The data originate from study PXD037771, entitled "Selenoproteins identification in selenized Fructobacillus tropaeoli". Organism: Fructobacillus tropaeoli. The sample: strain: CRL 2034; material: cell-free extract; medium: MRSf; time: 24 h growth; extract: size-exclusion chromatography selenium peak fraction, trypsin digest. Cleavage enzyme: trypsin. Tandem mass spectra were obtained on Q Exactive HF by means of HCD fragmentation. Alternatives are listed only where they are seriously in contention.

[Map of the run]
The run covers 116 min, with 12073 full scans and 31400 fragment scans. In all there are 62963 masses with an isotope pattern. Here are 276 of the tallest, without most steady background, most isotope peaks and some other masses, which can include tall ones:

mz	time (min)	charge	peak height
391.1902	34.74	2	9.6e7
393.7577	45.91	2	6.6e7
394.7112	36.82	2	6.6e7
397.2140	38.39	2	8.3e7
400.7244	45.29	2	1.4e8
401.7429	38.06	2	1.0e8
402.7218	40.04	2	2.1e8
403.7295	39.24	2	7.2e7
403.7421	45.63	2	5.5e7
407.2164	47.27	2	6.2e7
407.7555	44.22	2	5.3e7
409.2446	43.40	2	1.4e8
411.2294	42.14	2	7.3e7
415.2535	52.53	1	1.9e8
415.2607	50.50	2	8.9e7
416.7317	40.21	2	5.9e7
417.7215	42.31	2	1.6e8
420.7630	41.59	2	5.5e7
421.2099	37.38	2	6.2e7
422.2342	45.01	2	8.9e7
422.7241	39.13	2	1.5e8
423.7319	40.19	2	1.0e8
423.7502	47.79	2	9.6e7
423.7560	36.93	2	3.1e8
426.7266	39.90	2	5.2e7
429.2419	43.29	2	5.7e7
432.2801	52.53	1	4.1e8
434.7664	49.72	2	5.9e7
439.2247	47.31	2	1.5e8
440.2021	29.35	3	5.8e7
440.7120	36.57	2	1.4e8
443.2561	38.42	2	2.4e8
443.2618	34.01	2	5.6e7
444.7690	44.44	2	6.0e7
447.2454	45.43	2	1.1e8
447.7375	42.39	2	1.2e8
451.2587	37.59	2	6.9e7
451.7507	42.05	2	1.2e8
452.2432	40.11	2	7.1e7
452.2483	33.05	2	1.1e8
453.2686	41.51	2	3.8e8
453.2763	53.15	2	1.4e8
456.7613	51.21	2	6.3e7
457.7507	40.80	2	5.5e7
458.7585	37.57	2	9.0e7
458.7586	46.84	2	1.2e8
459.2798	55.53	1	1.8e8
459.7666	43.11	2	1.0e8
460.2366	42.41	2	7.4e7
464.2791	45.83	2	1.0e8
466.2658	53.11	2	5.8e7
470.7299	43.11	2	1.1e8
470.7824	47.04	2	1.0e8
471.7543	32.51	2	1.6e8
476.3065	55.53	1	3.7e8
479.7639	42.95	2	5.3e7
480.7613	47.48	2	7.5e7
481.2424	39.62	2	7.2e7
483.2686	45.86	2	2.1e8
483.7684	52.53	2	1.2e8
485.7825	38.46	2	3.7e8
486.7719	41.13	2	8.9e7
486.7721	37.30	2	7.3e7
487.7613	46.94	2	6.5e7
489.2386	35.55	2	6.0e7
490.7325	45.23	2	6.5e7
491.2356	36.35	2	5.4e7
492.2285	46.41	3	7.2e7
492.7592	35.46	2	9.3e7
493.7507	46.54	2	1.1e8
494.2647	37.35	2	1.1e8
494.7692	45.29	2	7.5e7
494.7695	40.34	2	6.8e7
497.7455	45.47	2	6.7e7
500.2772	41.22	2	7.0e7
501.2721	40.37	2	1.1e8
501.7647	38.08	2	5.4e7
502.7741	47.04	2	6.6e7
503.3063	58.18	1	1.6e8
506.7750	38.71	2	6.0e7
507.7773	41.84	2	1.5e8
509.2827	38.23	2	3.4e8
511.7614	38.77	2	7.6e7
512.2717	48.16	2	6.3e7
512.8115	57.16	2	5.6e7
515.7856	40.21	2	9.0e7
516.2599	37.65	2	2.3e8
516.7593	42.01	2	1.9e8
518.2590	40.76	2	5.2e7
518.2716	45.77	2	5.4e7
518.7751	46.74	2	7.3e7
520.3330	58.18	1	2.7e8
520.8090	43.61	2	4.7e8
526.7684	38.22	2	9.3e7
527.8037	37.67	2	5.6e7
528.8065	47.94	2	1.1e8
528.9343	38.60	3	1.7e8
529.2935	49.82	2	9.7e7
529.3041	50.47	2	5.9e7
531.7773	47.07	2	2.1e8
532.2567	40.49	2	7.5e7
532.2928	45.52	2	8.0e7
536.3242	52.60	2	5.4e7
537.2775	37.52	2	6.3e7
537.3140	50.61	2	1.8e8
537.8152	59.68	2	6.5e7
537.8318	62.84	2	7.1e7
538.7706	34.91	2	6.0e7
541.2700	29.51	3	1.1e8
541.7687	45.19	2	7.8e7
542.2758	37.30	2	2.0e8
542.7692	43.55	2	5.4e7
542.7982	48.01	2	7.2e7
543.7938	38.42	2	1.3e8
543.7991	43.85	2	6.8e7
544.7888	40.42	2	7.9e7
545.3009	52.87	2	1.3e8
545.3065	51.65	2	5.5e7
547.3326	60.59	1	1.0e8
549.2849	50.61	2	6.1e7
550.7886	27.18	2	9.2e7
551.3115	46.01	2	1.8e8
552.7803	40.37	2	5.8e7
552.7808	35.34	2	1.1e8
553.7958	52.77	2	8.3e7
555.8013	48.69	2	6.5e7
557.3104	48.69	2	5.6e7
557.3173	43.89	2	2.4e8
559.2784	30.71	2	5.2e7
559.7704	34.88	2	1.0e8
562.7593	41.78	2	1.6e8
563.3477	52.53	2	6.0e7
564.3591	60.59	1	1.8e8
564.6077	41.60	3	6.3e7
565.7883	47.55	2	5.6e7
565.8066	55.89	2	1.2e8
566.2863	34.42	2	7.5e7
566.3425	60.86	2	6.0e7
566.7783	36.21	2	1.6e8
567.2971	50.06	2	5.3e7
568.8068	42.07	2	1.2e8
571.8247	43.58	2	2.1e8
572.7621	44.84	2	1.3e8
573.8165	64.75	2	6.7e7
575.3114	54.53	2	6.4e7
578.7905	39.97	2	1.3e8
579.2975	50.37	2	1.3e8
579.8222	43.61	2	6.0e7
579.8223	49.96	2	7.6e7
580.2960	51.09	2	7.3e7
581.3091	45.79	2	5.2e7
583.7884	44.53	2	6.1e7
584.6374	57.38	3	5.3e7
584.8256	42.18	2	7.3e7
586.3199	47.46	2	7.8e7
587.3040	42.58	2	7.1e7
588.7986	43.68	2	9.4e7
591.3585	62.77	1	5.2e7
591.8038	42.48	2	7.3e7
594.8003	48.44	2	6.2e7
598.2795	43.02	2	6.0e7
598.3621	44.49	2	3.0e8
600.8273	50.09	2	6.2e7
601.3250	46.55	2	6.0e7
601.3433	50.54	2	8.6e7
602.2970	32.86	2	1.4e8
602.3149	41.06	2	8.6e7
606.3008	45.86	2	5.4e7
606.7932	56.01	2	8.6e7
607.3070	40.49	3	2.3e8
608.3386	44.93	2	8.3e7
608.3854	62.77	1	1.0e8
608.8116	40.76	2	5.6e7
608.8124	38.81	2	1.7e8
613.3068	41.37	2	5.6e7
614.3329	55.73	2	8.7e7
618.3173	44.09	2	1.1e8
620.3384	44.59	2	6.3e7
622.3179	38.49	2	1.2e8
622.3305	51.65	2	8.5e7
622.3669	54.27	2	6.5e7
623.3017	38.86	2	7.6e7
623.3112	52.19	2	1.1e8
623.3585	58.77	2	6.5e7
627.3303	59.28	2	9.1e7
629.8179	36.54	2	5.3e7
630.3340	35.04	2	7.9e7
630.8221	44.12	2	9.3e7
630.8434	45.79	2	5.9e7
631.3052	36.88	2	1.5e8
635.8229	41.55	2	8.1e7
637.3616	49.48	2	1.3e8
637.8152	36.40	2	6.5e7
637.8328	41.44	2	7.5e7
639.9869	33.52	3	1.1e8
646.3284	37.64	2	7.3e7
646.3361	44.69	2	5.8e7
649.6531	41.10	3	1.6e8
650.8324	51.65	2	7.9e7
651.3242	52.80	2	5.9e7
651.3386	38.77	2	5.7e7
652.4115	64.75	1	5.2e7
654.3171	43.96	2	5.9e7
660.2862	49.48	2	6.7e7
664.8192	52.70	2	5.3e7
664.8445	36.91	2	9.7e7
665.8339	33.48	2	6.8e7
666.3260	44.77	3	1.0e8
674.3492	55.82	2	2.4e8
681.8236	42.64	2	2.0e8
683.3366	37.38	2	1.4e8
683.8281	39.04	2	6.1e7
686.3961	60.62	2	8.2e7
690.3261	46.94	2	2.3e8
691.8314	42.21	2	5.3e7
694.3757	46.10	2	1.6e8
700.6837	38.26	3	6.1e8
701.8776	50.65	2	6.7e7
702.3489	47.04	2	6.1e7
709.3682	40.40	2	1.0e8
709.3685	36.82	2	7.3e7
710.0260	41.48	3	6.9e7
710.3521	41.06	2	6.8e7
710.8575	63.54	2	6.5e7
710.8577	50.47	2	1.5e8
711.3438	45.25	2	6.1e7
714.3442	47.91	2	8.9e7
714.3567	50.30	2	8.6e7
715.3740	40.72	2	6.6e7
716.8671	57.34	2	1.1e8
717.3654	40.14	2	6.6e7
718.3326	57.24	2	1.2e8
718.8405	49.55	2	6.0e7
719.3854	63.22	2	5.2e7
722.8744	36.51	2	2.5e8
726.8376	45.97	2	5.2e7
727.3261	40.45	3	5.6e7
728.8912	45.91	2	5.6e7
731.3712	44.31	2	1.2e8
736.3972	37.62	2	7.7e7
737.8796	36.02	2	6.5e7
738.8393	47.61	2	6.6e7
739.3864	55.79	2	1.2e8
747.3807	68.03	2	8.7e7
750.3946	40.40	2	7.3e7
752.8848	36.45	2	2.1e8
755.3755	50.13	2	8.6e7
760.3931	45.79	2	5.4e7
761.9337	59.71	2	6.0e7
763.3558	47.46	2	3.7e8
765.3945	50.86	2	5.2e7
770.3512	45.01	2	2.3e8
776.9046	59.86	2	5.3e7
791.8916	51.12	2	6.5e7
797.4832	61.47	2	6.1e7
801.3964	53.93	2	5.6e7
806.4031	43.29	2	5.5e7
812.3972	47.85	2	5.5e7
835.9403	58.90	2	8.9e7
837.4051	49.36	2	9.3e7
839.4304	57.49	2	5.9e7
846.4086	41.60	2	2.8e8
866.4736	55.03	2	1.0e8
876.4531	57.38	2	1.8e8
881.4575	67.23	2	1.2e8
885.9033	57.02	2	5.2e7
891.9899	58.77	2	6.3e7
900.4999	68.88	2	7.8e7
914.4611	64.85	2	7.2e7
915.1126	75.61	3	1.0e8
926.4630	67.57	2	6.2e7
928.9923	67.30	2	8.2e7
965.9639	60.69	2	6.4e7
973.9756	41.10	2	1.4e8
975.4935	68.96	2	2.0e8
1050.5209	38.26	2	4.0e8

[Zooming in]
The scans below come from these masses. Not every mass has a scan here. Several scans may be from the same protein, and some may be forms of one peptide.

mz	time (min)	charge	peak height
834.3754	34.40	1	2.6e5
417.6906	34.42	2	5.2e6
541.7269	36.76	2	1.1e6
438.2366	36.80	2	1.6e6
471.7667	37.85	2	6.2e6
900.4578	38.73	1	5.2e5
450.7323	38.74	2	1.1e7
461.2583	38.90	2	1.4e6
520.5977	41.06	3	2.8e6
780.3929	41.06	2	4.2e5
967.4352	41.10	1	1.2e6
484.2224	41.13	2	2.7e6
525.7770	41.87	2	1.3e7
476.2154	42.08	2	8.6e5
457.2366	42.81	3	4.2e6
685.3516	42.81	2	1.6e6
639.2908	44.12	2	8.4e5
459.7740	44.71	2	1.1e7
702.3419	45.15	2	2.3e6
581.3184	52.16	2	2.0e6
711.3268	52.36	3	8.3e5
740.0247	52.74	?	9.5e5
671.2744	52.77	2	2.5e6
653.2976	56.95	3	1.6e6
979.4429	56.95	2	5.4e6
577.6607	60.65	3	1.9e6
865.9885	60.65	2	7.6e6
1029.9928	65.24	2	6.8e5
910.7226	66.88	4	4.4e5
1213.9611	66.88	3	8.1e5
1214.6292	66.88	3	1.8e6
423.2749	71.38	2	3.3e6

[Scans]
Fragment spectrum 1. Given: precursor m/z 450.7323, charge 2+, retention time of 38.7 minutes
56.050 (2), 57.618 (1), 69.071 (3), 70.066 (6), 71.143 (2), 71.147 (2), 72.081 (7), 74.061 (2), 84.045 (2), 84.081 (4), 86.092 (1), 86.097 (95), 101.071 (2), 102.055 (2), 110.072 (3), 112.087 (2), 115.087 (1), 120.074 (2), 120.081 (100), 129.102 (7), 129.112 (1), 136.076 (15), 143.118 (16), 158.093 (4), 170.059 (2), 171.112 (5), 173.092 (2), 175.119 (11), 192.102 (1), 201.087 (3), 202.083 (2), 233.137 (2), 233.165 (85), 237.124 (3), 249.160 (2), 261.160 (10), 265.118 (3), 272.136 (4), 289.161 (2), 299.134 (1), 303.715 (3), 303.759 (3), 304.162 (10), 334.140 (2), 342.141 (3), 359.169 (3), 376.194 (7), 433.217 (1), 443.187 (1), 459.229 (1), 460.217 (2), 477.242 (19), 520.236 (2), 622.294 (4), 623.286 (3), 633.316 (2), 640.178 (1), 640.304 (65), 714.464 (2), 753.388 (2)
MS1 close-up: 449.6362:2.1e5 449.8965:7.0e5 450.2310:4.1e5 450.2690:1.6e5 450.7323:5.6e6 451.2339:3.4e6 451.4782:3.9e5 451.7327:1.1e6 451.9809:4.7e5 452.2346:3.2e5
First choice: FIYTSNR (99%)
From: 3-carboxymuconate cyclase (FTRO_0021720, A0A3F3GY08)
Labelled peaks: 74.06 immonium T; 86.10 immonium L/I; 112.09 immonium R-NH3; 120.08 immonium F; 129.11 immonium R; 136.08 immonium Y; 158.09 y1-NH3; 175.12 y1; 202.08 internal SN; 233.17 a2; 237.12 internal YT-CO; 261.16 b2; 265.12 internal YT; 272.14 y2-NH3; 289.16 y2; 359.17 y3-NH3; 376.19 y3; 459.23 y4-H2O; 460.22 y4-NH3; 477.24 y4; 622.29 y5-H2O; 640.30 y5; 753.39 y6

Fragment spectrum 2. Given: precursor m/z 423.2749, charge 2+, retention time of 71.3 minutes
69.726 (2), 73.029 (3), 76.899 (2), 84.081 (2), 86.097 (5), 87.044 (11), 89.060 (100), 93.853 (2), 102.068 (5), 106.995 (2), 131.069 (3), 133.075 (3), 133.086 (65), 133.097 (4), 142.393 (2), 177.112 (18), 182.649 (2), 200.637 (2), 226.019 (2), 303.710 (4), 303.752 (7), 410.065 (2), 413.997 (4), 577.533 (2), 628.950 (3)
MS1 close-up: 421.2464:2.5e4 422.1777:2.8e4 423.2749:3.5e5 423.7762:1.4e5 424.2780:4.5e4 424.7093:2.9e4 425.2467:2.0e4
First choice: no confident match

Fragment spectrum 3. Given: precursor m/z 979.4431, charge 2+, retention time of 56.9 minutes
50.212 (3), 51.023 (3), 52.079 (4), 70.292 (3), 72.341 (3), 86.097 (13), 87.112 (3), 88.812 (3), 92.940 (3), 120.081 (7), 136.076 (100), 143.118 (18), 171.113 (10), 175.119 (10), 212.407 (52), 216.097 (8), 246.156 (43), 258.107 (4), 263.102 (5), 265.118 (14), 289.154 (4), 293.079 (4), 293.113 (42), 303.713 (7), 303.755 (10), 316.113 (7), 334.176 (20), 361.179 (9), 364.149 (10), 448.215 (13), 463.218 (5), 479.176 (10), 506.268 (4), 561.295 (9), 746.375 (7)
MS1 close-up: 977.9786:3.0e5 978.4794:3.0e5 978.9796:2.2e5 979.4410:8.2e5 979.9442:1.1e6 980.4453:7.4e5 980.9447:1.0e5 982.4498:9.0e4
First choice: GIYEADFDEATGQLSDAR (99%)
From: 3-carboxymuconate cyclase (FTRO_0021720, A0A3F3GY08)
Labelled peaks: 86.10 immonium L/I; 120.08 immonium F; 136.08 immonium Y; 143.12 a2; 171.11 b2; 175.12 y1; 246.16 y2; 263.10 internal DF; 265.12 internal YE-CO; 293.11 internal YE; 316.11 internal EAD; 334.18 b3; 361.18 y3; 364.15 internal YEA; 448.22 y4; 463.22 b4; 479.18 internal YEAD; 561.30 y5; 746.38 y7

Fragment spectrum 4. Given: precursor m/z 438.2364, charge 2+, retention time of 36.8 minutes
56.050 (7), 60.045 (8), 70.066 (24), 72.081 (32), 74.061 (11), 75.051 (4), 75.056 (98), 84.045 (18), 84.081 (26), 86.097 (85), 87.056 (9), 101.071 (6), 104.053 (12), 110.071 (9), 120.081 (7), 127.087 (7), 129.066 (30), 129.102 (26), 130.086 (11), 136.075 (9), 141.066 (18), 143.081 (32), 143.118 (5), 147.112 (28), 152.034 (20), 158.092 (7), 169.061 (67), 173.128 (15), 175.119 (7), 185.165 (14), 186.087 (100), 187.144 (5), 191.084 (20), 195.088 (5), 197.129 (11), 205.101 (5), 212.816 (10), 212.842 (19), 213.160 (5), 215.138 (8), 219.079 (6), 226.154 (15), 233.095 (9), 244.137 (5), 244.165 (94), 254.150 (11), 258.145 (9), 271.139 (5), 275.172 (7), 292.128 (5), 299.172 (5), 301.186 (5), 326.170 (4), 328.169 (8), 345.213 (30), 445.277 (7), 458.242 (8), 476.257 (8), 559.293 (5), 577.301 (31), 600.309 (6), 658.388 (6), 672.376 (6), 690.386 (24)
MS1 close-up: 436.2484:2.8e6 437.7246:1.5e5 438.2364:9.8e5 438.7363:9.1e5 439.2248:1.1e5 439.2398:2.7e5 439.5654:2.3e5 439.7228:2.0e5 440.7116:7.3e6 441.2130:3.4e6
First choice: GQLTMTPK (99%)
From: DUF2140 family (YpmS) (R53137_KAKDMLNK_00653, A0ABN9YSS8)
Labelled peaks: 70.07 immonium P; 74.06 immonium T; 84.05 immonium Q-NH3; 84.08 immonium K-NH3; 86.10 immonium L/I; 101.07 immonium Q; 104.05 immonium M; 129.10 y1-H2O; 130.09 y1-NH3; 147.11 y1; 158.09 a2; 169.06 b2-NH3; 186.09 b2; 187.14 internal LT-CO; 197.13 internal LT-H2O; 205.10 internal TM-CO; 215.14 internal LT; 226.15 y2-H2O; 233.10 internal TM; 244.17 y2; 299.17 b3; 345.21 y3; 458.24 y4-H2O; 476.26 y4; 559.29 y5-H2O; 577.30 y5; 672.38 y6-H2O; 690.39 y6

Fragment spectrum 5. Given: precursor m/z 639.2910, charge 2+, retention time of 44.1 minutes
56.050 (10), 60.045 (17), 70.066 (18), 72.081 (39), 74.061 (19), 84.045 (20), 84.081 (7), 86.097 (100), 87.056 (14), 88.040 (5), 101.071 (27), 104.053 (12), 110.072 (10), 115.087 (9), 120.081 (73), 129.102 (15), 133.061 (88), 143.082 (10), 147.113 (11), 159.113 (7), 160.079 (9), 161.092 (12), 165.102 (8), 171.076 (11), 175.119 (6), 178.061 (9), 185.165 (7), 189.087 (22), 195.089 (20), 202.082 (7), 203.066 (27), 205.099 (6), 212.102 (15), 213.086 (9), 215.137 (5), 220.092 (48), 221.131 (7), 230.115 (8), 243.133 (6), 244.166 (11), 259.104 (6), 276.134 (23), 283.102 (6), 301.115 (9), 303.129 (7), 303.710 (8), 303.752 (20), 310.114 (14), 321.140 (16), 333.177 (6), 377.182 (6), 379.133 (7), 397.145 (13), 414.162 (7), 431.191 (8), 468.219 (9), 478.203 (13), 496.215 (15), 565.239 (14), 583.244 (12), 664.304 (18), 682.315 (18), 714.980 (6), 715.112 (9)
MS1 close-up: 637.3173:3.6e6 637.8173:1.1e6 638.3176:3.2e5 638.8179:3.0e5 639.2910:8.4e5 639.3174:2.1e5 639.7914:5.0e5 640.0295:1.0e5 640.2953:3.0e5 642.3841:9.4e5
First choice: GHDSVSVFQTSN (99%)
From: 3-carboxymuconate cyclase (FTRO_0021720, A0A3F3GY08)
Labelled peaks: 60.05 immonium S; 72.08 immonium V; 74.06 immonium T; 84.05 immonium Q-NH3; 87.06 immonium N; 88.04 immonium D; 101.07 immonium Q; 110.07 immonium H; 120.08 immonium F; 133.06 y1; 161.09 internal TS-CO; 171.08 internal TS-H2O; 189.09 internal TS; 195.09 b2; 202.08 y2-H2O; 203.07 y2-NH3; 212.10 internal QT-H2O; 220.09 y2; 230.12 internal QT; 276.13 internal FQ; 303.13 y3-H2O; 310.11 b3; 321.14 y3; 377.18 internal FQT; 379.13 b4-H2O; 397.15 b4; 431.19 y4-H2O; 468.22 a5; 478.20 b5-H2O; 496.22 b5; 565.24 b6-H2O; 583.24 b6; 664.30 b7-H2O; 682.32 b7

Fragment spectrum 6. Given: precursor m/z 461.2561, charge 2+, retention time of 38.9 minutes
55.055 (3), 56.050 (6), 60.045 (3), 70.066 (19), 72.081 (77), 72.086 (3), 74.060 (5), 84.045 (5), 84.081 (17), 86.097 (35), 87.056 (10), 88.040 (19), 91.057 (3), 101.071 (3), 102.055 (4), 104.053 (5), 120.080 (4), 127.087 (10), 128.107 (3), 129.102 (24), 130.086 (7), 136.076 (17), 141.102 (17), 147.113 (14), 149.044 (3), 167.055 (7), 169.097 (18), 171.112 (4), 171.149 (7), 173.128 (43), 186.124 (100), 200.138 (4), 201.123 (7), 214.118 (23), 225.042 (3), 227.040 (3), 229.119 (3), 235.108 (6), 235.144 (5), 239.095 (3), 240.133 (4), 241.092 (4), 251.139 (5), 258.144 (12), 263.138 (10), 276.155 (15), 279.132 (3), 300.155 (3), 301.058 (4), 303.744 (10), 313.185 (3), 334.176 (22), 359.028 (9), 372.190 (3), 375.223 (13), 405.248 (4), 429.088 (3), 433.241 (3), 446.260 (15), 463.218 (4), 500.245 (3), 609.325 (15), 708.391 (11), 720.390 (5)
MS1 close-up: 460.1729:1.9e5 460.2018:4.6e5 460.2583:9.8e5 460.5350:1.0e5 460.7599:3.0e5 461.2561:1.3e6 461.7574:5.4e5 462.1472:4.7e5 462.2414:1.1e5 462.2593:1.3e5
First choice: NVVYAVEK (99%)
From: 3-carboxymuconate cyclase (FTRO_0021720, A0A3F3GY08)
Labelled peaks: 72.08 immonium V; 84.05 immonium E-H2O; 84.08 immonium K-NH3; 87.06 a1; 102.06 immonium E; 129.10 y1-H2O; 130.09 y1-NH3; 136.08 immonium Y; 147.11 y1; 171.11 internal AV; 186.12 a2; 201.12 internal VE-CO; 214.12 b2; 229.12 internal VE; 235.11 internal YA; 235.14 internal VY-CO; 258.14 y2-H2O; 263.14 internal VY; 276.16 y2; 300.16 internal AVE; 313.19 b3; 334.18 internal VYA; 375.22 y3; 433.24 internal VVYA; 446.26 y4; 463.22 internal YAVE; 609.33 y5; 708.39 y6

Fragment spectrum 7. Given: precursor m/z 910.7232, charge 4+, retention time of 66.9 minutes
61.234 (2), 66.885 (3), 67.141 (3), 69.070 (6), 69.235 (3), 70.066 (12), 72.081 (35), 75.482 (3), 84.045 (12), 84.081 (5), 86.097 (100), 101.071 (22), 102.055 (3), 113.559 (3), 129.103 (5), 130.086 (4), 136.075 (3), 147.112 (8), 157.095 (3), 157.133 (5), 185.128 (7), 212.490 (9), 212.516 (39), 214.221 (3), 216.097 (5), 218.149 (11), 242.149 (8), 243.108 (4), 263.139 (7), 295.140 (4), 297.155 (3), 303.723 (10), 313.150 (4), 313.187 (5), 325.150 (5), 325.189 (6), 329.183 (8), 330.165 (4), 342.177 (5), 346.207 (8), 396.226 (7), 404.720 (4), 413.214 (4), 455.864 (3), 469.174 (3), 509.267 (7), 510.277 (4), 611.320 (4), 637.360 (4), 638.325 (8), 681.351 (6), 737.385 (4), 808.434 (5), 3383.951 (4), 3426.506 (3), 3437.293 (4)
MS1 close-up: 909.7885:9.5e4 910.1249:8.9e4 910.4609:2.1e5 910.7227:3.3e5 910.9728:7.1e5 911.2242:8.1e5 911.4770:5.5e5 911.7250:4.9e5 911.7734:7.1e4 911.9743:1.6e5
First choice: QNVAPAGVAIQPSQGQITLDLSQLTQDGQTAYQAK (90%)
From: DUF2140 family (YpmS) (R53137_KAKDMLNK_00653, A0ABN9YSS8)
Labelled peaks: 70.07 immonium P; 72.08 immonium V; 84.05 immonium Q-NH3; 84.08 immonium K-NH3; 86.10 immonium L/I; 101.07 a1; 129.10 y1-H2O; 130.09 y1-NH3; 136.08 immonium Y; 147.11 y1; 157.10 internal GV; 157.13 internal AI-CO; 185.13 internal AI; 216.10 internal SQ; 218.15 y2; 242.15 internal IQ; 243.11 b2; 295.14 internal QPS-H2O; 297.16 internal APAG; 313.15 internal QPS; 313.19 internal AIQ; 325.15 b3-NH3; 329.18 y3-NH3; 330.17 internal TLD; 342.18 b3; 346.21 y3; 396.23 internal PAGVA; 413.21 b4; 509.27 y4; 638.33 b7; 681.35 y6; 737.39 b8; 808.43 b9

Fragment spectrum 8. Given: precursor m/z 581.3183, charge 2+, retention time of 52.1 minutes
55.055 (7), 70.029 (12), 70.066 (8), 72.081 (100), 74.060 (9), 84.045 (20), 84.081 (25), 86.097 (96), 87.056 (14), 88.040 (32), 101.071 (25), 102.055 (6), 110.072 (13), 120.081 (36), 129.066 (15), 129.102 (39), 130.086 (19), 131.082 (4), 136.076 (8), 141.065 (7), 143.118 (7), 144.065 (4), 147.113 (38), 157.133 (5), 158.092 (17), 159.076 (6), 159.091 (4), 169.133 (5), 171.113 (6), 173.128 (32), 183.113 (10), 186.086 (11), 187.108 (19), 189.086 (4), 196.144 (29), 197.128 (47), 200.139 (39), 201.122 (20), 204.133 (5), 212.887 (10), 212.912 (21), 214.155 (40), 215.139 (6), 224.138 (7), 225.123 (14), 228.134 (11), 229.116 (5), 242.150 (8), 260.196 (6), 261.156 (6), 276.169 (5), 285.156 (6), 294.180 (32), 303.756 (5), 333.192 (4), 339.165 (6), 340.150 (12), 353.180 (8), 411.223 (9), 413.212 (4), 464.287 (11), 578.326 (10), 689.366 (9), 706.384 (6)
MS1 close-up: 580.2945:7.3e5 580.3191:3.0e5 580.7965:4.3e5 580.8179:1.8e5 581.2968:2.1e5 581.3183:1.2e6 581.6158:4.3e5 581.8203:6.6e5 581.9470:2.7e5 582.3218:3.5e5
First choice: QIDVQNGIFK (99%)
From: DUF2140 family (YpmS) (R53137_KAKDMLNK_00653, A0ABN9YSS8)
Labelled peaks: 72.08 immonium V; 84.05 immonium Q-NH3; 84.08 immonium K-NH3; 86.10 immonium L/I; 87.06 immonium N; 88.04 immonium D; 101.07 a1; 120.08 immonium F; 129.10 y1-H2O; 130.09 y1-NH3; 143.12 internal GI-CO; 147.11 y1; 171.11 internal GI; 200.14 internal VQ-CO; 201.12 internal ID-CO; 214.16 a2; 224.14 b2-H2O; 225.12 b2-NH3; 228.13 internal VQ; 229.12 internal ID; 242.15 b2; 276.17 y2-H2O; 285.16 internal NGI; 294.18 y2; 339.17 b3-H2O; 340.15 b3-NH3; 413.21 internal QNGI; 464.29 y4; 578.33 y5; 689.37 y6-NH3; 706.38 y6

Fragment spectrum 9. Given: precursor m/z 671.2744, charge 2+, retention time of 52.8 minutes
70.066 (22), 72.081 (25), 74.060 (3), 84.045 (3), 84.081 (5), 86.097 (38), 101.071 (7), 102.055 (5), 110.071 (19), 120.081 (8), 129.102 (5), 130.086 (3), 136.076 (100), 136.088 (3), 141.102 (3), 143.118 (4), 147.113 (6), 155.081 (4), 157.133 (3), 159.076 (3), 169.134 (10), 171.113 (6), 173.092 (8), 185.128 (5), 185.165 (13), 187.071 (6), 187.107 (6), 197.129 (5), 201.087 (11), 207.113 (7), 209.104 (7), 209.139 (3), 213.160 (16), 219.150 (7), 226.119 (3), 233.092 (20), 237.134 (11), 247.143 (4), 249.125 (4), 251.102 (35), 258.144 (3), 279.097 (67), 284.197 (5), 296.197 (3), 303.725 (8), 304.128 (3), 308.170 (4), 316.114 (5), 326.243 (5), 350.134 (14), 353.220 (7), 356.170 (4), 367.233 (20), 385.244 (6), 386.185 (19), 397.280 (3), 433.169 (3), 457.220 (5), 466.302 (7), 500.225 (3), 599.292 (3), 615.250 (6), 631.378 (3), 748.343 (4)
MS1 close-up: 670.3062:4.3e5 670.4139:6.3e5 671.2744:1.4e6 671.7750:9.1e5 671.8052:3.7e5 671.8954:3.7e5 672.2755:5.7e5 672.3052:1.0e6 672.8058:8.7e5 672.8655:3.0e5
First choice: YDAEDGSFAHVM (99%)
From: 3-carboxymuconate cyclase (FTRO_0021720, A0A3F3GY08)
Labelled peaks: 72.08 immonium V; 84.05 immonium E-H2O; 102.06 immonium E; 110.07 immonium H; 120.08 immonium F; 136.08 immonium Y; 159.08 internal DA-CO; 173.09 internal AE-CO; 187.07 internal DA; 201.09 internal AE; 209.10 internal AH; 209.14 internal HV-CO; 237.13 internal HV; 249.13 y2; 251.10 a2; 279.10 b2; 308.17 internal AHV; 316.11 internal DAE; 350.13 b3; 356.17 internal FAH; 386.19 y3; 457.22 y4; 748.34 y7

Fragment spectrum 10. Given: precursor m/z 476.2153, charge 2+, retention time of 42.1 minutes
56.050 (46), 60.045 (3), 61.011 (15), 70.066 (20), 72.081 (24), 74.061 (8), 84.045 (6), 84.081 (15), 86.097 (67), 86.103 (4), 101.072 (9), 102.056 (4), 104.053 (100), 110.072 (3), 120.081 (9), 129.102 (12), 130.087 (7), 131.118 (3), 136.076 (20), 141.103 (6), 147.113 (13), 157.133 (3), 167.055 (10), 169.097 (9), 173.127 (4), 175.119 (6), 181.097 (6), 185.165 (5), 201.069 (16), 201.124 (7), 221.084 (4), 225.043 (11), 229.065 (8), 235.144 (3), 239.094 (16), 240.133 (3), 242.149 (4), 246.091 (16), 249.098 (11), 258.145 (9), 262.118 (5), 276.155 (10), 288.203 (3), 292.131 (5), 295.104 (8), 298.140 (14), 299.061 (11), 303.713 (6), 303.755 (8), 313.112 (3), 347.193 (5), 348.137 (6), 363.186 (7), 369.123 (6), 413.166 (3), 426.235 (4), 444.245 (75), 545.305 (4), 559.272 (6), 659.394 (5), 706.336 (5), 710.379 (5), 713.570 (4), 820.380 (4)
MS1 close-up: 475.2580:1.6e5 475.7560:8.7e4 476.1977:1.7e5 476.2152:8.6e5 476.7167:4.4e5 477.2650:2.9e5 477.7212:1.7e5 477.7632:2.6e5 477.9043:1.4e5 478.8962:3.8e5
First choice: MNFDPAEK (99%)
From: 3-carboxymuconate cyclase (FTRO_0021720, A0A3F3GY08)
Labelled peaks: 70.07 immonium P; 84.05 immonium E-H2O; 84.08 immonium K-NH3; 102.06 immonium E; 104.05 immonium M; 120.08 immonium F; 129.10 y1-H2O; 130.09 y1-NH3; 147.11 y1; 229.07 b2-NH3; 246.09 b2; 258.15 y2-H2O; 276.16 y2; 298.14 internal PAE; 347.19 y3; 413.17 internal DPAE; 426.24 y4-H2O; 444.25 y4; 559.27 y5; 706.34 y6; 820.38 y7

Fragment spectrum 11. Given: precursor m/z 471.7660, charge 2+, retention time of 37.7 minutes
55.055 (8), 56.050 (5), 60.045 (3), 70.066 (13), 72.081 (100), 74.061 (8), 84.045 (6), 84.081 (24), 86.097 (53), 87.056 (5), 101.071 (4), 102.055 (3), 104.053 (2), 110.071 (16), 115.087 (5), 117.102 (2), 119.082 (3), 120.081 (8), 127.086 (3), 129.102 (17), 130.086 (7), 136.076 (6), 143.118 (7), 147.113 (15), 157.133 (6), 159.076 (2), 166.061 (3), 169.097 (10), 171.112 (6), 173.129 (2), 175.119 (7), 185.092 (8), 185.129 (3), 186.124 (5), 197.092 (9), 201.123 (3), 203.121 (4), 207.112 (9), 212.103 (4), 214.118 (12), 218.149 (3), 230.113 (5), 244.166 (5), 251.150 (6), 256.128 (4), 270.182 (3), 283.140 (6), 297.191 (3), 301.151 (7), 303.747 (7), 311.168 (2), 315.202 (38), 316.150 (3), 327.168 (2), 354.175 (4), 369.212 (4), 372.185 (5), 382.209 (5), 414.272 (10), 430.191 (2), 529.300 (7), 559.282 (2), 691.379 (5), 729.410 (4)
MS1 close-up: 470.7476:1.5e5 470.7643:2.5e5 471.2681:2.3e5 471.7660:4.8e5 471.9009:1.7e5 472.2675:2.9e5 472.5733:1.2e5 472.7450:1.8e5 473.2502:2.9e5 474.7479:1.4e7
First choice: VNSLDVPAK (99%)
From: DUF2140 family (YpmS) (R53137_KAKDMLNK_00653, A0ABN9YSS8)
Labelled peaks: 60.05 immonium S; 70.07 immonium P; 72.08 immonium V; 84.08 immonium K-NH3; 86.10 immonium L/I; 87.06 immonium N; 129.10 y1-H2O; 130.09 y1-NH3; 147.11 y1; 169.10 internal PA; 186.12 a2; 197.09 b2-NH3; 201.12 y2-NH3; 214.12 b2; 218.15 y2; 283.14 b3-H2O; 297.19 y3-H2O; 301.15 b3; 315.20 y3; 316.15 internal SLD; 414.27 y4; 430.19 internal NSLD; 529.30 y5; 729.41 y7

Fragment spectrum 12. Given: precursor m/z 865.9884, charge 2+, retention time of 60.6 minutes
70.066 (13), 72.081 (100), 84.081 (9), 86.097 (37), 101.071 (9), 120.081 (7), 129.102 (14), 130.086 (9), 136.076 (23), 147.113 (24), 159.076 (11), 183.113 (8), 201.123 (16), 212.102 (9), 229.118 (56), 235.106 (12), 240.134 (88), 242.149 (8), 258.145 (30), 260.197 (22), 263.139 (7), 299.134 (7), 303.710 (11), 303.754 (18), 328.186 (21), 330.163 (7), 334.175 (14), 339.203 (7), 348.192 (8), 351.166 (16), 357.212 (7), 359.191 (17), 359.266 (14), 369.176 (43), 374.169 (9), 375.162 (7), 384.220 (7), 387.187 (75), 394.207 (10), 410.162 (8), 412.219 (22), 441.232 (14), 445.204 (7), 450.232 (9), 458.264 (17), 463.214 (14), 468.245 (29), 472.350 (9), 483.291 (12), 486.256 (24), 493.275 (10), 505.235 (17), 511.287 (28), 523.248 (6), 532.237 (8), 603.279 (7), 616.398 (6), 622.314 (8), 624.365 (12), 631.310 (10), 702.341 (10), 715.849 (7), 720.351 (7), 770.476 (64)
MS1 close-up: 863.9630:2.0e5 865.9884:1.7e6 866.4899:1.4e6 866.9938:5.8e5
First choice: GTVEVYAIQPGGSLVLK (99%)
From: 3-carboxymuconate cyclase (FTRO_0021720, A0A3F3GY08)
Labelled peaks: 70.07 immonium P; 72.08 immonium V; 84.08 immonium K-NH3; 86.10 immonium L/I; 101.07 immonium Q; 129.10 y1-H2O; 130.09 y1-NH3; 136.08 immonium Y; 147.11 y1; 159.08 b2; 183.11 internal TV-H2O; 201.12 internal TV; 212.10 internal PGG; 229.12 internal VE; 235.11 internal YA; 240.13 b3-H2O; 242.15 internal IQ; 258.15 b3; 260.20 y2; 263.14 internal VY; 299.13 internal PGGS; 328.19 internal VEV; 330.16 internal TVE; 334.18 internal VYA; 339.20 internal IQP; 348.19 internal YAI; 357.21 internal GSLV; 359.19 a4; 359.27 y3; 369.18 b4-H2O; 387.19 b4; 412.22 internal PGGSL; 468.25 b5-H2O; 472.35 y4; 486.26 b5; 511.29 internal PGGSLV; 616.40 y6; 631.31 b6-H2O; 702.34 b7-H2O; 720.35 b7; 770.48 y8

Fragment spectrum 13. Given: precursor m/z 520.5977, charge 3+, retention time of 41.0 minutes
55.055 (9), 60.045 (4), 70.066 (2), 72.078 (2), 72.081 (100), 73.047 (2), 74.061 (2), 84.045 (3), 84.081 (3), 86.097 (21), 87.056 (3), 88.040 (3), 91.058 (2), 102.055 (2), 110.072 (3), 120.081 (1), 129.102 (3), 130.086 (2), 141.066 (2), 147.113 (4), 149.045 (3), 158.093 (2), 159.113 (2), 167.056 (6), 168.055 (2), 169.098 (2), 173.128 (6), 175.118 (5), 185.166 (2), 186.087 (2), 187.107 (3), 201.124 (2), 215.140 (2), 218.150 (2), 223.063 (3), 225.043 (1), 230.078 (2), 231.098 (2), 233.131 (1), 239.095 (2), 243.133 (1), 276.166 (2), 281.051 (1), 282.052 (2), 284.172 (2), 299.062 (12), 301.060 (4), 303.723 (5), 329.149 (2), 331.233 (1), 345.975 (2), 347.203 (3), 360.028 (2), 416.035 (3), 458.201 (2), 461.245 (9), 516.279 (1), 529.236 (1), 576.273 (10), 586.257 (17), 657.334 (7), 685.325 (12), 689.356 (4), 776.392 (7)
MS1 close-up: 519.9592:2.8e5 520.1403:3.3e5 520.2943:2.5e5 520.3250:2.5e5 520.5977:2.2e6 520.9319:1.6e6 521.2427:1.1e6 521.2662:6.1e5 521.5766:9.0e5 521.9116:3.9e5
First choice: RGDEAGVVSLDNATR (99%)
From: 3-carboxymuconate cyclase (FTRO_0021720, A0A3F3GY08)
Labelled peaks: 60.05 immonium S; 72.08 immonium V; 74.06 immonium T; 84.05 immonium E-H2O; 86.10 immonium L/I; 87.06 immonium N; 88.04 immonium D; 102.06 immonium E; 158.09 y1-NH3; 159.11 internal VS-CO; 169.10 internal VS-H2O; 173.13 internal SL-CO; 175.12 y1; 186.09 internal NA; 187.11 internal VS; 201.12 internal SL; 230.08 internal DN; 276.17 y2; 347.20 y3; 458.20 b4; 461.25 y4; 516.28 y10^2+; 529.24 b5; 576.27 y5; 586.26 b6; 657.33 a7; 685.33 b7; 689.36 y6; 776.39 y7

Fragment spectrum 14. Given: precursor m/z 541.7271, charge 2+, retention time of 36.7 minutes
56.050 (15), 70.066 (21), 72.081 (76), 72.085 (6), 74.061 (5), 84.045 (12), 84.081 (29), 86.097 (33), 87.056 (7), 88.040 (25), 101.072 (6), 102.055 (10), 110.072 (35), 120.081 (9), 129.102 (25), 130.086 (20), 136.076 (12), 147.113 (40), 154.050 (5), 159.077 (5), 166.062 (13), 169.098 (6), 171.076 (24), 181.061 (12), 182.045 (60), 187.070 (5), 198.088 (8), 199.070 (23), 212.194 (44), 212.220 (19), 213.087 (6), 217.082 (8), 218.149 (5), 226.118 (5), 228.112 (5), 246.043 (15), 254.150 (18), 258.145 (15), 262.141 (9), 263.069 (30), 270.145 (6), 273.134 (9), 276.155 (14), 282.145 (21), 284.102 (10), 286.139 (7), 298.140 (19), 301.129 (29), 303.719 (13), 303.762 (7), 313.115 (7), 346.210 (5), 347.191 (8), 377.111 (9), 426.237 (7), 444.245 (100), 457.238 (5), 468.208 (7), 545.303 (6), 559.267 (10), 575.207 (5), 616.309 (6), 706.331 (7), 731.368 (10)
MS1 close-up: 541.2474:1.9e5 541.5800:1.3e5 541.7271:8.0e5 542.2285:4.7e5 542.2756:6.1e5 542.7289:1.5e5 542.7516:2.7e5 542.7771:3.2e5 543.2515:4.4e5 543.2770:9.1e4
Against scan 10, this peptide measures about 131.02 Da heavier. Recurring here: scan 10's y1, y2, y3, y4, y5 and y6. Moved by the same mass: scan 10's b2 to 377.11 (b3 here).
First choice: DM[Oxidation]NFDPAEK (99%)
From: 3-carboxymuconate cyclase (FTRO_0021720, A0A3F3GY08)
Labelled peaks: 70.07 immonium P; 84.05 immonium E-H2O; 84.08 immonium K-NH3; 87.06 immonium N; 88.04 a1; 102.06 immonium E; 120.08 immonium F; 129.10 y1-H2O; 130.09 y1-NH3; 147.11 y1; 199.07 b2-CH4SO; 258.15 y2-H2O; 263.07 b2; 276.16 y2; 298.14 internal PAE; 313.12 b3-CH4SO; 347.19 y3; 377.11 b3; 426.24 y4-H2O; 444.25 y4; 559.27 y5; 575.21 b5-CH4SO; 706.33 y6

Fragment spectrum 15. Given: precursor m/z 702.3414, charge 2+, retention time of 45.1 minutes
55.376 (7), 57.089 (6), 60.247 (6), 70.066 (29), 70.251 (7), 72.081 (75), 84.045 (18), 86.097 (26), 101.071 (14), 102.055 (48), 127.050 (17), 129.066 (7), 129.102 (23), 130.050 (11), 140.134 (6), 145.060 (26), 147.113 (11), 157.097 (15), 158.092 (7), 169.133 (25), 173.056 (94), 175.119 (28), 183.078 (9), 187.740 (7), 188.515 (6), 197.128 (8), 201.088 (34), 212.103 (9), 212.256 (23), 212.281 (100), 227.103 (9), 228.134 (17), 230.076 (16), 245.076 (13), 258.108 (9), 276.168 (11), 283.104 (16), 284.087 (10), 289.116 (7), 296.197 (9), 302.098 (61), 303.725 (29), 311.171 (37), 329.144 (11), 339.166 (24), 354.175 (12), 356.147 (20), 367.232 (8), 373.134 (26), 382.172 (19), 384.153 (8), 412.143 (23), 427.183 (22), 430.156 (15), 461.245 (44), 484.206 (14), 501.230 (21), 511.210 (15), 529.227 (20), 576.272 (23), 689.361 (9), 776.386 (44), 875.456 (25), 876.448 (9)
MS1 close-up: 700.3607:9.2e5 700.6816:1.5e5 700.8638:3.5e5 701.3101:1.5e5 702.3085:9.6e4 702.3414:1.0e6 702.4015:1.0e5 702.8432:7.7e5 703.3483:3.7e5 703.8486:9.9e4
Relative to scan 13, this peptide measures about 156.10 Da lighter. Shared peaks include scan 13's y1, y2, y4, y5, y6 and y7. Shifted by that mass: scan 13's b4 to 302.10 (b3 here), b5 to 373.13 (b4 here), b6 to 430.16 (b5 here), b7 to 529.23 (b6 here).
First choice: GDEAGVVSLDNATR (99%)
From: 3-carboxymuconate cyclase (FTRO_0021720, A0A3F3GY08)
Labelled peaks: 72.08 immonium V; 84.05 immonium E-H2O; 86.10 immonium L/I; 101.07 internal AG-CO; 102.06 immonium E; 129.07 internal AG; 129.10 internal GV-CO; 145.06 a2; 157.10 internal GV; 158.09 y1-NH3; 173.06 b2; 175.12 y1; 183.08 internal EA-H2O; 201.09 internal EA; 228.13 internal AGV; 230.08 internal DN; 245.08 internal DE; 258.11 internal EAG; 276.17 y2; 284.09 b3-H2O; 302.10 b3; 373.13 b4; 412.14 b5-H2O; 430.16 b5; 461.25 y4; 501.23 a6; 511.21 b6-H2O; 529.23 b6; 576.27 y5; 689.36 y6; 776.39 y7; 875.46 y8

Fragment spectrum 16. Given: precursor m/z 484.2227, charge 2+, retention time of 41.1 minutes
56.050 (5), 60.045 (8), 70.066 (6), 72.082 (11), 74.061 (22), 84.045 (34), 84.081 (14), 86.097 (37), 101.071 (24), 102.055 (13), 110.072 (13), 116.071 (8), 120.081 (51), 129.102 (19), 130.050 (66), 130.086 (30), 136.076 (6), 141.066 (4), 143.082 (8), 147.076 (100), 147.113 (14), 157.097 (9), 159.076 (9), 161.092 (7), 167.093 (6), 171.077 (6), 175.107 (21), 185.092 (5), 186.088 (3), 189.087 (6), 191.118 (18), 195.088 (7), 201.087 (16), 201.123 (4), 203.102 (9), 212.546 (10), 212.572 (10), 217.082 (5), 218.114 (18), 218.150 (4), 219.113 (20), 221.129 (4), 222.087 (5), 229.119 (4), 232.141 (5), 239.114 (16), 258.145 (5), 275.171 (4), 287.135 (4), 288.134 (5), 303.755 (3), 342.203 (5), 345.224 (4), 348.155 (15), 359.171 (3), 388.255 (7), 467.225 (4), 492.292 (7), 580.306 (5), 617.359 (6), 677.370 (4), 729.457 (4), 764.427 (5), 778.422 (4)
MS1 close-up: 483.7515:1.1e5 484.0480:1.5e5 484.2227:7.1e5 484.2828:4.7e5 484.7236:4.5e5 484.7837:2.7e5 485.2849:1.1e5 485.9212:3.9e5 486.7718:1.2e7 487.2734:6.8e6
First choice: FAEVDTSAQ (99%)
From: DUF2140 family (YpmS) (R53137_KAKDMLNK_00653, A0ABN9YSS8)
Labelled peaks: 60.05 immonium S; 72.08 immonium V; 74.06 immonium T; 84.05 immonium E-H2O; 101.07 immonium Q; 102.06 immonium E; 120.08 immonium F; 130.05 y1-NH3; 147.08 y1; 191.12 a2; 201.09 y2-NH3; 218.11 y2; 219.11 b2; 287.14 y3-H2O; 348.16 b3

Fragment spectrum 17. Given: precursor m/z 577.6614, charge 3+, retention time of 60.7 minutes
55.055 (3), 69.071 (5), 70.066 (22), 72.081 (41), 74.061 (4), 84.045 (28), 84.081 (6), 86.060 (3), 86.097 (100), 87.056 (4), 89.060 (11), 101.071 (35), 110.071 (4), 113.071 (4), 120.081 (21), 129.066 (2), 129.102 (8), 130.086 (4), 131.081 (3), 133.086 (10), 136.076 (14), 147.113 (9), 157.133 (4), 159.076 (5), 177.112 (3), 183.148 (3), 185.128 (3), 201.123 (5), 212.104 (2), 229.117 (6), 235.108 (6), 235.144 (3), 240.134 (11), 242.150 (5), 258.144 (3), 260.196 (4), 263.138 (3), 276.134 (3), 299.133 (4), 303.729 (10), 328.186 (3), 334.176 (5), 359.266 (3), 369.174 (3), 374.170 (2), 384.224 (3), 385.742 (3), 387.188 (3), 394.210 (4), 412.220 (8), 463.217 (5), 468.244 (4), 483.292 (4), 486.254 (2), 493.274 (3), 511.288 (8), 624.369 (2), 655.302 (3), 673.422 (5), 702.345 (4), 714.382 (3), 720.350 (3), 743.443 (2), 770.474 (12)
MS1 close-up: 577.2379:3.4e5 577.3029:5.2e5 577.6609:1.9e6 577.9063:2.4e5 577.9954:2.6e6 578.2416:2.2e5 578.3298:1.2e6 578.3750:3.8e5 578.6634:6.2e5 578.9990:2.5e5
The same neutral mass as scan 12, at another charge and at about the same time. The peaks in common include that scan's b3, b4, b5, b7, y1, y2, y3 and y8.
First choice: GTVEVYAIQPGGSLVLK (99%)
From: 3-carboxymuconate cyclase (FTRO_0021720, A0A3F3GY08)
Labelled peaks: 70.07 immonium P; 72.08 immonium V; 74.06 y1^2+; 84.05 immonium E-H2O; 84.08 immonium K-NH3; 86.10 immonium L/I; 101.07 immonium Q; 129.10 y1-H2O; 130.09 y1-NH3; 131.08 a2; 136.08 immonium Y; 147.11 y1; 157.13 internal AI-CO; 159.08 b2; 185.13 internal AI; 201.12 internal TV; 212.10 internal PGG; 229.12 internal VE; 235.11 internal YA; 235.14 internal VY-CO; 240.13 b3-H2O; 242.15 internal IQ; 258.14 b3; 260.20 y2; 263.14 internal VY; 299.13 internal PGGS; 328.19 internal VEV; 334.18 internal VYA; 359.27 y3; 369.17 b4-H2O; 385.74 y8^2+; 387.19 b4; 412.22 internal PGGSL; 463.22 internal EVYA; 468.24 b5-H2O; 486.25 b5; 511.29 internal PGGSLV; 673.42 y7; 702.35 b7-H2O; 720.35 b7; 770.47 y8

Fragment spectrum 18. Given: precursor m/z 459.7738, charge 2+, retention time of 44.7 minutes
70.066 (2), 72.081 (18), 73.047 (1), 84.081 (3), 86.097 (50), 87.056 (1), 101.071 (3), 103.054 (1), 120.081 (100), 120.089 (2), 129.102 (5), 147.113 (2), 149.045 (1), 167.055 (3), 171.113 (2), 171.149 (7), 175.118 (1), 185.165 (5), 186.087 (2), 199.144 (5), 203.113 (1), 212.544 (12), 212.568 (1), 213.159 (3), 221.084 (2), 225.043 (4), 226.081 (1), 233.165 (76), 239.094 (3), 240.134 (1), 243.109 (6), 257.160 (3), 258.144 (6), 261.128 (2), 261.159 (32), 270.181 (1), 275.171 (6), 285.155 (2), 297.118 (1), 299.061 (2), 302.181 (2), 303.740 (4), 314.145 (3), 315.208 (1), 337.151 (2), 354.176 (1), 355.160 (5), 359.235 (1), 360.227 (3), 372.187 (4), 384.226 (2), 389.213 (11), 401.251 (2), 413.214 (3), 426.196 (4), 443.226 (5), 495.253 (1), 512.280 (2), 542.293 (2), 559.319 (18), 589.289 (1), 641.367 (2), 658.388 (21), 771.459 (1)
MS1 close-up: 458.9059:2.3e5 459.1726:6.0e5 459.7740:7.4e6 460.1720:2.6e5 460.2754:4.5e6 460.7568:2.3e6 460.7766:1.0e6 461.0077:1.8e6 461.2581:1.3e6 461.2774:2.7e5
First choice: FLVVANQK (99%)
From: 3-carboxymuconate cyclase (FTRO_0021720, A0A3F3GY08)
Labelled peaks: 72.08 immonium V; 84.08 immonium K-NH3; 86.10 immonium L/I; 87.06 immonium N; 101.07 immonium Q; 120.08 immonium F; 129.10 y1-H2O; 147.11 y1; 171.11 internal VA; 171.15 internal VV-CO; 185.17 internal LV-CO; 186.09 internal AN; 199.14 internal VV; 213.16 internal LV; 233.17 a2; 243.11 internal NQ; 257.16 y2-H2O; 258.14 y2-NH3; 261.16 b2; 270.18 internal VVA; 275.17 y2; 285.16 internal VAN; 314.15 internal ANQ; 360.23 b3; 372.19 y3-NH3; 384.23 internal VVAN; 389.21 y3; 413.21 internal VANQ; 443.23 y4-NH3; 542.29 y5-NH3; 559.32 y5; 658.39 y6

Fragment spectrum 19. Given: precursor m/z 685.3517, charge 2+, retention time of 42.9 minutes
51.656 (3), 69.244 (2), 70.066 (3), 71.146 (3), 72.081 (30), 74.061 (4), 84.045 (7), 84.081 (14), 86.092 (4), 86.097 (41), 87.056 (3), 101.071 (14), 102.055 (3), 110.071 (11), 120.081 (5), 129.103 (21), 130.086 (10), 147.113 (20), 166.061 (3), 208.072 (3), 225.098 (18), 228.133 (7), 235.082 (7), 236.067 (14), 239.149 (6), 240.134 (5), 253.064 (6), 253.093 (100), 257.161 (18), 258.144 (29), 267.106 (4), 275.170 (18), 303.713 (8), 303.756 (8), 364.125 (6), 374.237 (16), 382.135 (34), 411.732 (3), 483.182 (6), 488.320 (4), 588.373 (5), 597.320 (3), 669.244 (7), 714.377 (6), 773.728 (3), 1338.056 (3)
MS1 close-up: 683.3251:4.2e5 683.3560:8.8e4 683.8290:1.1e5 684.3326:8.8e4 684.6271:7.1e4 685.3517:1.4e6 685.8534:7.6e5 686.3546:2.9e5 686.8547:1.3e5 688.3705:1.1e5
First choice: DHETGELTLVQK (99%)
From: 3-carboxymuconate cyclase (FTRO_0021720, A0A3F3GY08)
Labelled peaks: 72.08 immonium V; 74.06 immonium T; 84.05 immonium E-H2O; 84.08 immonium K-NH3; 86.10 immonium L/I; 101.07 immonium Q; 102.06 immonium E; 110.07 immonium H; 129.10 y1-H2O; 130.09 y1-NH3; 147.11 y1; 225.10 a2; 228.13 internal VQ; 235.08 b2-H2O; 253.09 b2; 257.16 y2-H2O; 258.14 y2-NH3; 267.11 internal HE; 275.17 y2; 364.13 b3-H2O; 374.24 y3; 382.14 b3; 483.18 b4; 588.37 y5; 669.24 b6

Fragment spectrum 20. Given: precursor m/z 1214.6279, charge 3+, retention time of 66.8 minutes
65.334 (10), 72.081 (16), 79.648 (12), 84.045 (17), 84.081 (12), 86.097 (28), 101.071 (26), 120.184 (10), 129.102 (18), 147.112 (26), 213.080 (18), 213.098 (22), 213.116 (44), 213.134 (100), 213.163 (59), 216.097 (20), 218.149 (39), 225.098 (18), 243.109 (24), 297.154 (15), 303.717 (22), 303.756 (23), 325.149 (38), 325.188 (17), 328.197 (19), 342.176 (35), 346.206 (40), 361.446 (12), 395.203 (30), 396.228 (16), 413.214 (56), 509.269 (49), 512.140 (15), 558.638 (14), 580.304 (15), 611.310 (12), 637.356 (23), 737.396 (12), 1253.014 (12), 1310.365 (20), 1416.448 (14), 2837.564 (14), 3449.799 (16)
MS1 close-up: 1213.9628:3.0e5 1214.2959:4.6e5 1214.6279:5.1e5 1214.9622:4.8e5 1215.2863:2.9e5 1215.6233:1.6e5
First choice: QNVAPAGVAIQPSQGQITLDLSQLTQDGQTAYQAK picked at isotope +2 (85%)
From: DUF2140 family (YpmS) (R53137_KAKDMLNK_00653, A0ABN9YSS8)
Labelled peaks: 72.08 immonium V; 84.05 immonium Q-NH3; 84.08 immonium K-NH3; 86.10 immonium L/I; 101.07 a1; 129.10 y1-H2O; 147.11 y1; 216.10 internal SQ; 218.15 y2; 225.10 b2-H2O; 243.11 b2; 297.15 internal APAG; 325.15 b3-NH3; 325.19 internal PAGV; 328.20 y3-H2O; 342.18 b3; 346.21 y3; 395.20 b4-H2O; 413.21 b4; 509.27 y4; 580.30 y5; 611.31 internal PSQGQI; 737.40 b8

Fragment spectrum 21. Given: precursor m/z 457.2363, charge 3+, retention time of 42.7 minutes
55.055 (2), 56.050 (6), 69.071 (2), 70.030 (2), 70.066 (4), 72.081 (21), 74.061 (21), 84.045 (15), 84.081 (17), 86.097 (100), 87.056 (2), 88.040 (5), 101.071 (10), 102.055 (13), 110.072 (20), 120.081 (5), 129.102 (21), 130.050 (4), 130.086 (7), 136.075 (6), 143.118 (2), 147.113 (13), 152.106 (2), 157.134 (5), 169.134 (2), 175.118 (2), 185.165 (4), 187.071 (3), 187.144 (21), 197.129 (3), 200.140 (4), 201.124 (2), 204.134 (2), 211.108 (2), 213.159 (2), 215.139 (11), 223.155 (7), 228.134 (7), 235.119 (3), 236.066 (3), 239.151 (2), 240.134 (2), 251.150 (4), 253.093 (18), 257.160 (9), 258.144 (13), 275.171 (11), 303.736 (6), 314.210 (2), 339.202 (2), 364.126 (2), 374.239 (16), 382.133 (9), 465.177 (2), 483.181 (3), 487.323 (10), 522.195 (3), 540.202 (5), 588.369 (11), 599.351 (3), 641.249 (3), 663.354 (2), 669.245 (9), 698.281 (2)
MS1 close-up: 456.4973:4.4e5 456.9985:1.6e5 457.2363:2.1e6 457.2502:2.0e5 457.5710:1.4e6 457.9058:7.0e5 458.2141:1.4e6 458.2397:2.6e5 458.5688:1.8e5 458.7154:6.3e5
Same neutral mass as scan 19, at another charge and at about the same time. Recurring here: scan 19's b2, b3, b4, b6, y1, y2, y3 and y5.
First choice: DHETGELTLVQK (99%)
From: 3-carboxymuconate cyclase (FTRO_0021720, A0A3F3GY08)
Labelled peaks: 72.08 immonium V; 74.06 y1^2+; 84.05 immonium E-H2O; 84.08 immonium K-NH3; 86.10 immonium L/I; 88.04 a1; 101.07 immonium Q; 102.06 immonium E; 110.07 immonium H; 129.10 y1-H2O; 130.09 y1-NH3; 147.11 y1; 185.17 internal LV-CO; 187.07 internal GE; 187.14 internal LT-CO; 197.13 internal LT-H2O; 200.14 internal VQ-CO; 213.16 internal LV; 215.14 internal LT; 228.13 internal VQ; 253.09 b2; 257.16 y2-H2O; 258.14 y2-NH3; 275.17 y2; 314.21 internal TLV; 364.13 b3-H2O; 374.24 y3; 382.13 b3; 483.18 b4; 487.32 y4; 522.20 b5-H2O; 540.20 b5; 588.37 y5; 641.25 a6; 669.25 b6

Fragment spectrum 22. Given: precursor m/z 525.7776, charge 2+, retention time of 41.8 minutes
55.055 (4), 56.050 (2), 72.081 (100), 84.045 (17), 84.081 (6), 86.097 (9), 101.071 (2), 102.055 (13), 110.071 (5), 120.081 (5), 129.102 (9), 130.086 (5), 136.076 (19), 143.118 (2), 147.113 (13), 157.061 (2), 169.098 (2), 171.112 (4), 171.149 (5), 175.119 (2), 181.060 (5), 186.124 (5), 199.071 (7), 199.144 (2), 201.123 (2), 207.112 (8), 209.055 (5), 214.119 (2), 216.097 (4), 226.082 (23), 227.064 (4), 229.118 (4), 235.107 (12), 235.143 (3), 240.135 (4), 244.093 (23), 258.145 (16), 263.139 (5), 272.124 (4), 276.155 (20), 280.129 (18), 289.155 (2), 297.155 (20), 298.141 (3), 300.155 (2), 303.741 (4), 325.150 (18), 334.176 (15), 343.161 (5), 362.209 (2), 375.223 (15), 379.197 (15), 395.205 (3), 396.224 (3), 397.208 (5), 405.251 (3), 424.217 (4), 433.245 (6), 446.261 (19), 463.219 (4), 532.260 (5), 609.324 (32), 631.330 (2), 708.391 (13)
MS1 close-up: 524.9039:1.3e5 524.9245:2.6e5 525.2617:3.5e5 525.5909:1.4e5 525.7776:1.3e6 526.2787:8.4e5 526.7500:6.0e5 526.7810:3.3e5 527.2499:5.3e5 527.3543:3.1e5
Relative to scan 6, the neutral mass is about 129.04 Da heavier. The peaks in common include scan 6's y1, y2, y3, y4, y5 and y6. Moved by the same mass: that scan's b2 to 343.16 (b3 here).
First choice: ENVVYAVEK (99%)
From: 3-carboxymuconate cyclase (FTRO_0021720, A0A3F3GY08)
Labelled peaks: 72.08 immonium V; 84.05 immonium E-H2O; 84.08 immonium K-NH3; 102.06 a1; 129.10 y1-H2O; 130.09 y1-NH3; 136.08 immonium Y; 143.12 internal AV-CO; 147.11 y1; 171.11 internal AV; 171.15 internal VV-CO; 186.12 internal NV-CO; 199.14 internal VV; 201.12 internal VE-CO; 207.11 internal YA-CO; 214.12 internal NV; 216.10 a2; 226.08 b2-H2O; 227.06 b2-NH3; 229.12 internal VE; 235.11 internal YA; 235.14 internal VY-CO; 244.09 b2; 258.15 y2-H2O; 263.14 internal VY; 276.16 y2; 300.16 internal AVE; 325.15 b3-H2O; 334.18 internal VYA; 343.16 b3; 362.21 internal VVY; 375.22 y3; 424.22 b4-H2O; 433.25 internal VVYA; 446.26 y4; 463.22 internal YAVE; 609.32 y5; 708.39 y6

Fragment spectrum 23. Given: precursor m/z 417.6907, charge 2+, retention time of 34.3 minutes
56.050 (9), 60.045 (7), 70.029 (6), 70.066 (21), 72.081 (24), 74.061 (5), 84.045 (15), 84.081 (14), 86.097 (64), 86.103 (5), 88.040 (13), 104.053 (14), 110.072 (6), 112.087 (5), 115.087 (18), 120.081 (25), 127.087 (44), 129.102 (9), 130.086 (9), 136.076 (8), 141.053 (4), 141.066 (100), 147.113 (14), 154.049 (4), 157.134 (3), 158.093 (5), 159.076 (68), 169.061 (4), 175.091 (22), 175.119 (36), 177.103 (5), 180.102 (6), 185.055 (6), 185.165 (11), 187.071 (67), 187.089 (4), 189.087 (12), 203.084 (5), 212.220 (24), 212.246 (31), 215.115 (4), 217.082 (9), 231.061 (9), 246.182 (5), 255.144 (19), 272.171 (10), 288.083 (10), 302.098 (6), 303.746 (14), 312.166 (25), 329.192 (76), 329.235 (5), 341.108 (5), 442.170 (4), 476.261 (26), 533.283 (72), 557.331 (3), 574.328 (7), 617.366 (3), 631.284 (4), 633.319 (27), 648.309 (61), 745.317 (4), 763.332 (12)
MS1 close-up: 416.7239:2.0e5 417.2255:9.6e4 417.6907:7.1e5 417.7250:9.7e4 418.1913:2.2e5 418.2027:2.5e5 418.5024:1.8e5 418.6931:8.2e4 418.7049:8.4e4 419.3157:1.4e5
First choice: ADDGFGPR (99%)
From: 3-carboxymuconate cyclase (FTRO_0021720, A0A3F3GY08)
Labelled peaks: 70.07 immonium P; 88.04 immonium D; 112.09 immonium R-NH3; 120.08 immonium F; 158.09 y1-NH3; 159.08 a2; 169.06 b2-H2O; 175.12 y1; 187.07 b2; 231.06 internal DD; 255.14 y2-NH3; 272.17 y2; 288.08 internal DDG; 302.10 b3; 312.17 y3-NH3; 329.19 y3; 341.11 b4-H2O; 476.26 y4; 533.28 y5; 631.28 y6-NH3; 648.31 y6; 763.33 y7

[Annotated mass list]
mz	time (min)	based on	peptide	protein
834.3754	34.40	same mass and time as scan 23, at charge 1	ADDGFGPR	3-carboxymuconate cyclase (A0A3F3GY08)
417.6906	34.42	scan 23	ADDGFGPR	3-carboxymuconate cyclase (A0A3F3GY08)
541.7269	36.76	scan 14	DM[Oxidation]NFDPAEK	3-carboxymuconate cyclase (A0A3F3GY08)
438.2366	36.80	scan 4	GQLTMTPK	DUF2140 family (YpmS) (A0ABN9YSS8)
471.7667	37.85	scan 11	VNSLDVPAK	DUF2140 family (YpmS) (A0ABN9YSS8)
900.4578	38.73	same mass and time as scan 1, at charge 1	FIYTSNR	3-carboxymuconate cyclase (A0A3F3GY08)
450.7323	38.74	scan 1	FIYTSNR	3-carboxymuconate cyclase (A0A3F3GY08)
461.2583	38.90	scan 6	NVVYAVEK	3-carboxymuconate cyclase (A0A3F3GY08)
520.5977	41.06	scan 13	RGDEAGVVSLDNATR	3-carboxymuconate cyclase (A0A3F3GY08)
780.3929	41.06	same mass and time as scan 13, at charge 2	RGDEAGVVSLDNATR	3-carboxymuconate cyclase (A0A3F3GY08)
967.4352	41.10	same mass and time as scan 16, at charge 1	FAEVDTSAQ	DUF2140 family (YpmS) (A0ABN9YSS8)
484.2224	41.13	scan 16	FAEVDTSAQ	DUF2140 family (YpmS) (A0ABN9YSS8)
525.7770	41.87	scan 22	ENVVYAVEK	3-carboxymuconate cyclase (A0A3F3GY08)
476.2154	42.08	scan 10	MNFDPAEK	3-carboxymuconate cyclase (A0A3F3GY08)
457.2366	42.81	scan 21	DHETGELTLVQK	3-carboxymuconate cyclase (A0A3F3GY08)
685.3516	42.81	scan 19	DHETGELTLVQK	3-carboxymuconate cyclase (A0A3F3GY08)
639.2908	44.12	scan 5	GHDSVSVFQTSN	3-carboxymuconate cyclase (A0A3F3GY08)
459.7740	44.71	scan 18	FLVVANQK	3-carboxymuconate cyclase (A0A3F3GY08)
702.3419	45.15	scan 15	GDEAGVVSLDNATR	3-carboxymuconate cyclase (A0A3F3GY08)
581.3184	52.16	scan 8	QIDVQNGIFK	DUF2140 family (YpmS) (A0ABN9YSS8)
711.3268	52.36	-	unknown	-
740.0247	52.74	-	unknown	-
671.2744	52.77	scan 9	YDAEDGSFAHVM	3-carboxymuconate cyclase (A0A3F3GY08)
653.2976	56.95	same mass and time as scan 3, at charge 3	GIYEADFDEATGQLSDAR	3-carboxymuconate cyclase (A0A3F3GY08)
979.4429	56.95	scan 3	GIYEADFDEATGQLSDAR	3-carboxymuconate cyclase (A0A3F3GY08)
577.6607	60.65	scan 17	GTVEVYAIQPGGSLVLK	3-carboxymuconate cyclase (A0A3F3GY08)
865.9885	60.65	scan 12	GTVEVYAIQPGGSLVLK	3-carboxymuconate cyclase (A0A3F3GY08)
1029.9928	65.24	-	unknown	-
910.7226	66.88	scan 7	QNVAPAGVAIQPSQGQITLDLSQLTQDGQTAYQAK	DUF2140 family (YpmS) (A0ABN9YSS8)
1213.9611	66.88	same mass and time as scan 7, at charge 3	QNVAPAGVAIQPSQGQITLDLSQLTQDGQTAYQAK	DUF2140 family (YpmS) (A0ABN9YSS8)
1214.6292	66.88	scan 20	QNVAPAGVAIQPSQGQITLDLSQLTQDGQTAYQAK picked at isotope +2	DUF2140 family (YpmS) (A0ABN9YSS8)
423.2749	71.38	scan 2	unknown	-

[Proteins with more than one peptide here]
- Scans 1, 3, 5, 6, 9, 10, 12, 13, 14, 15, 17, 18, 19, 21, 22 and 23: 14 peptides of 3-carboxymuconate cyclase (FTRO_0021720, A0A3F3GY08). These scans cover residues 18-35, 51-74, 109-125, 184-191, 217-228, 254-272, 292-308 and 318-329 of its 343 residues.
- Scans 4, 7, 8, 11, 16 and 20: 5 peptides of DUF2140 family (YpmS) (R53137_KAKDMLNK_00653, A0ABN9YSS8). These scans cover residues 97-104, 120-128 and 137-190 of its 190 residues.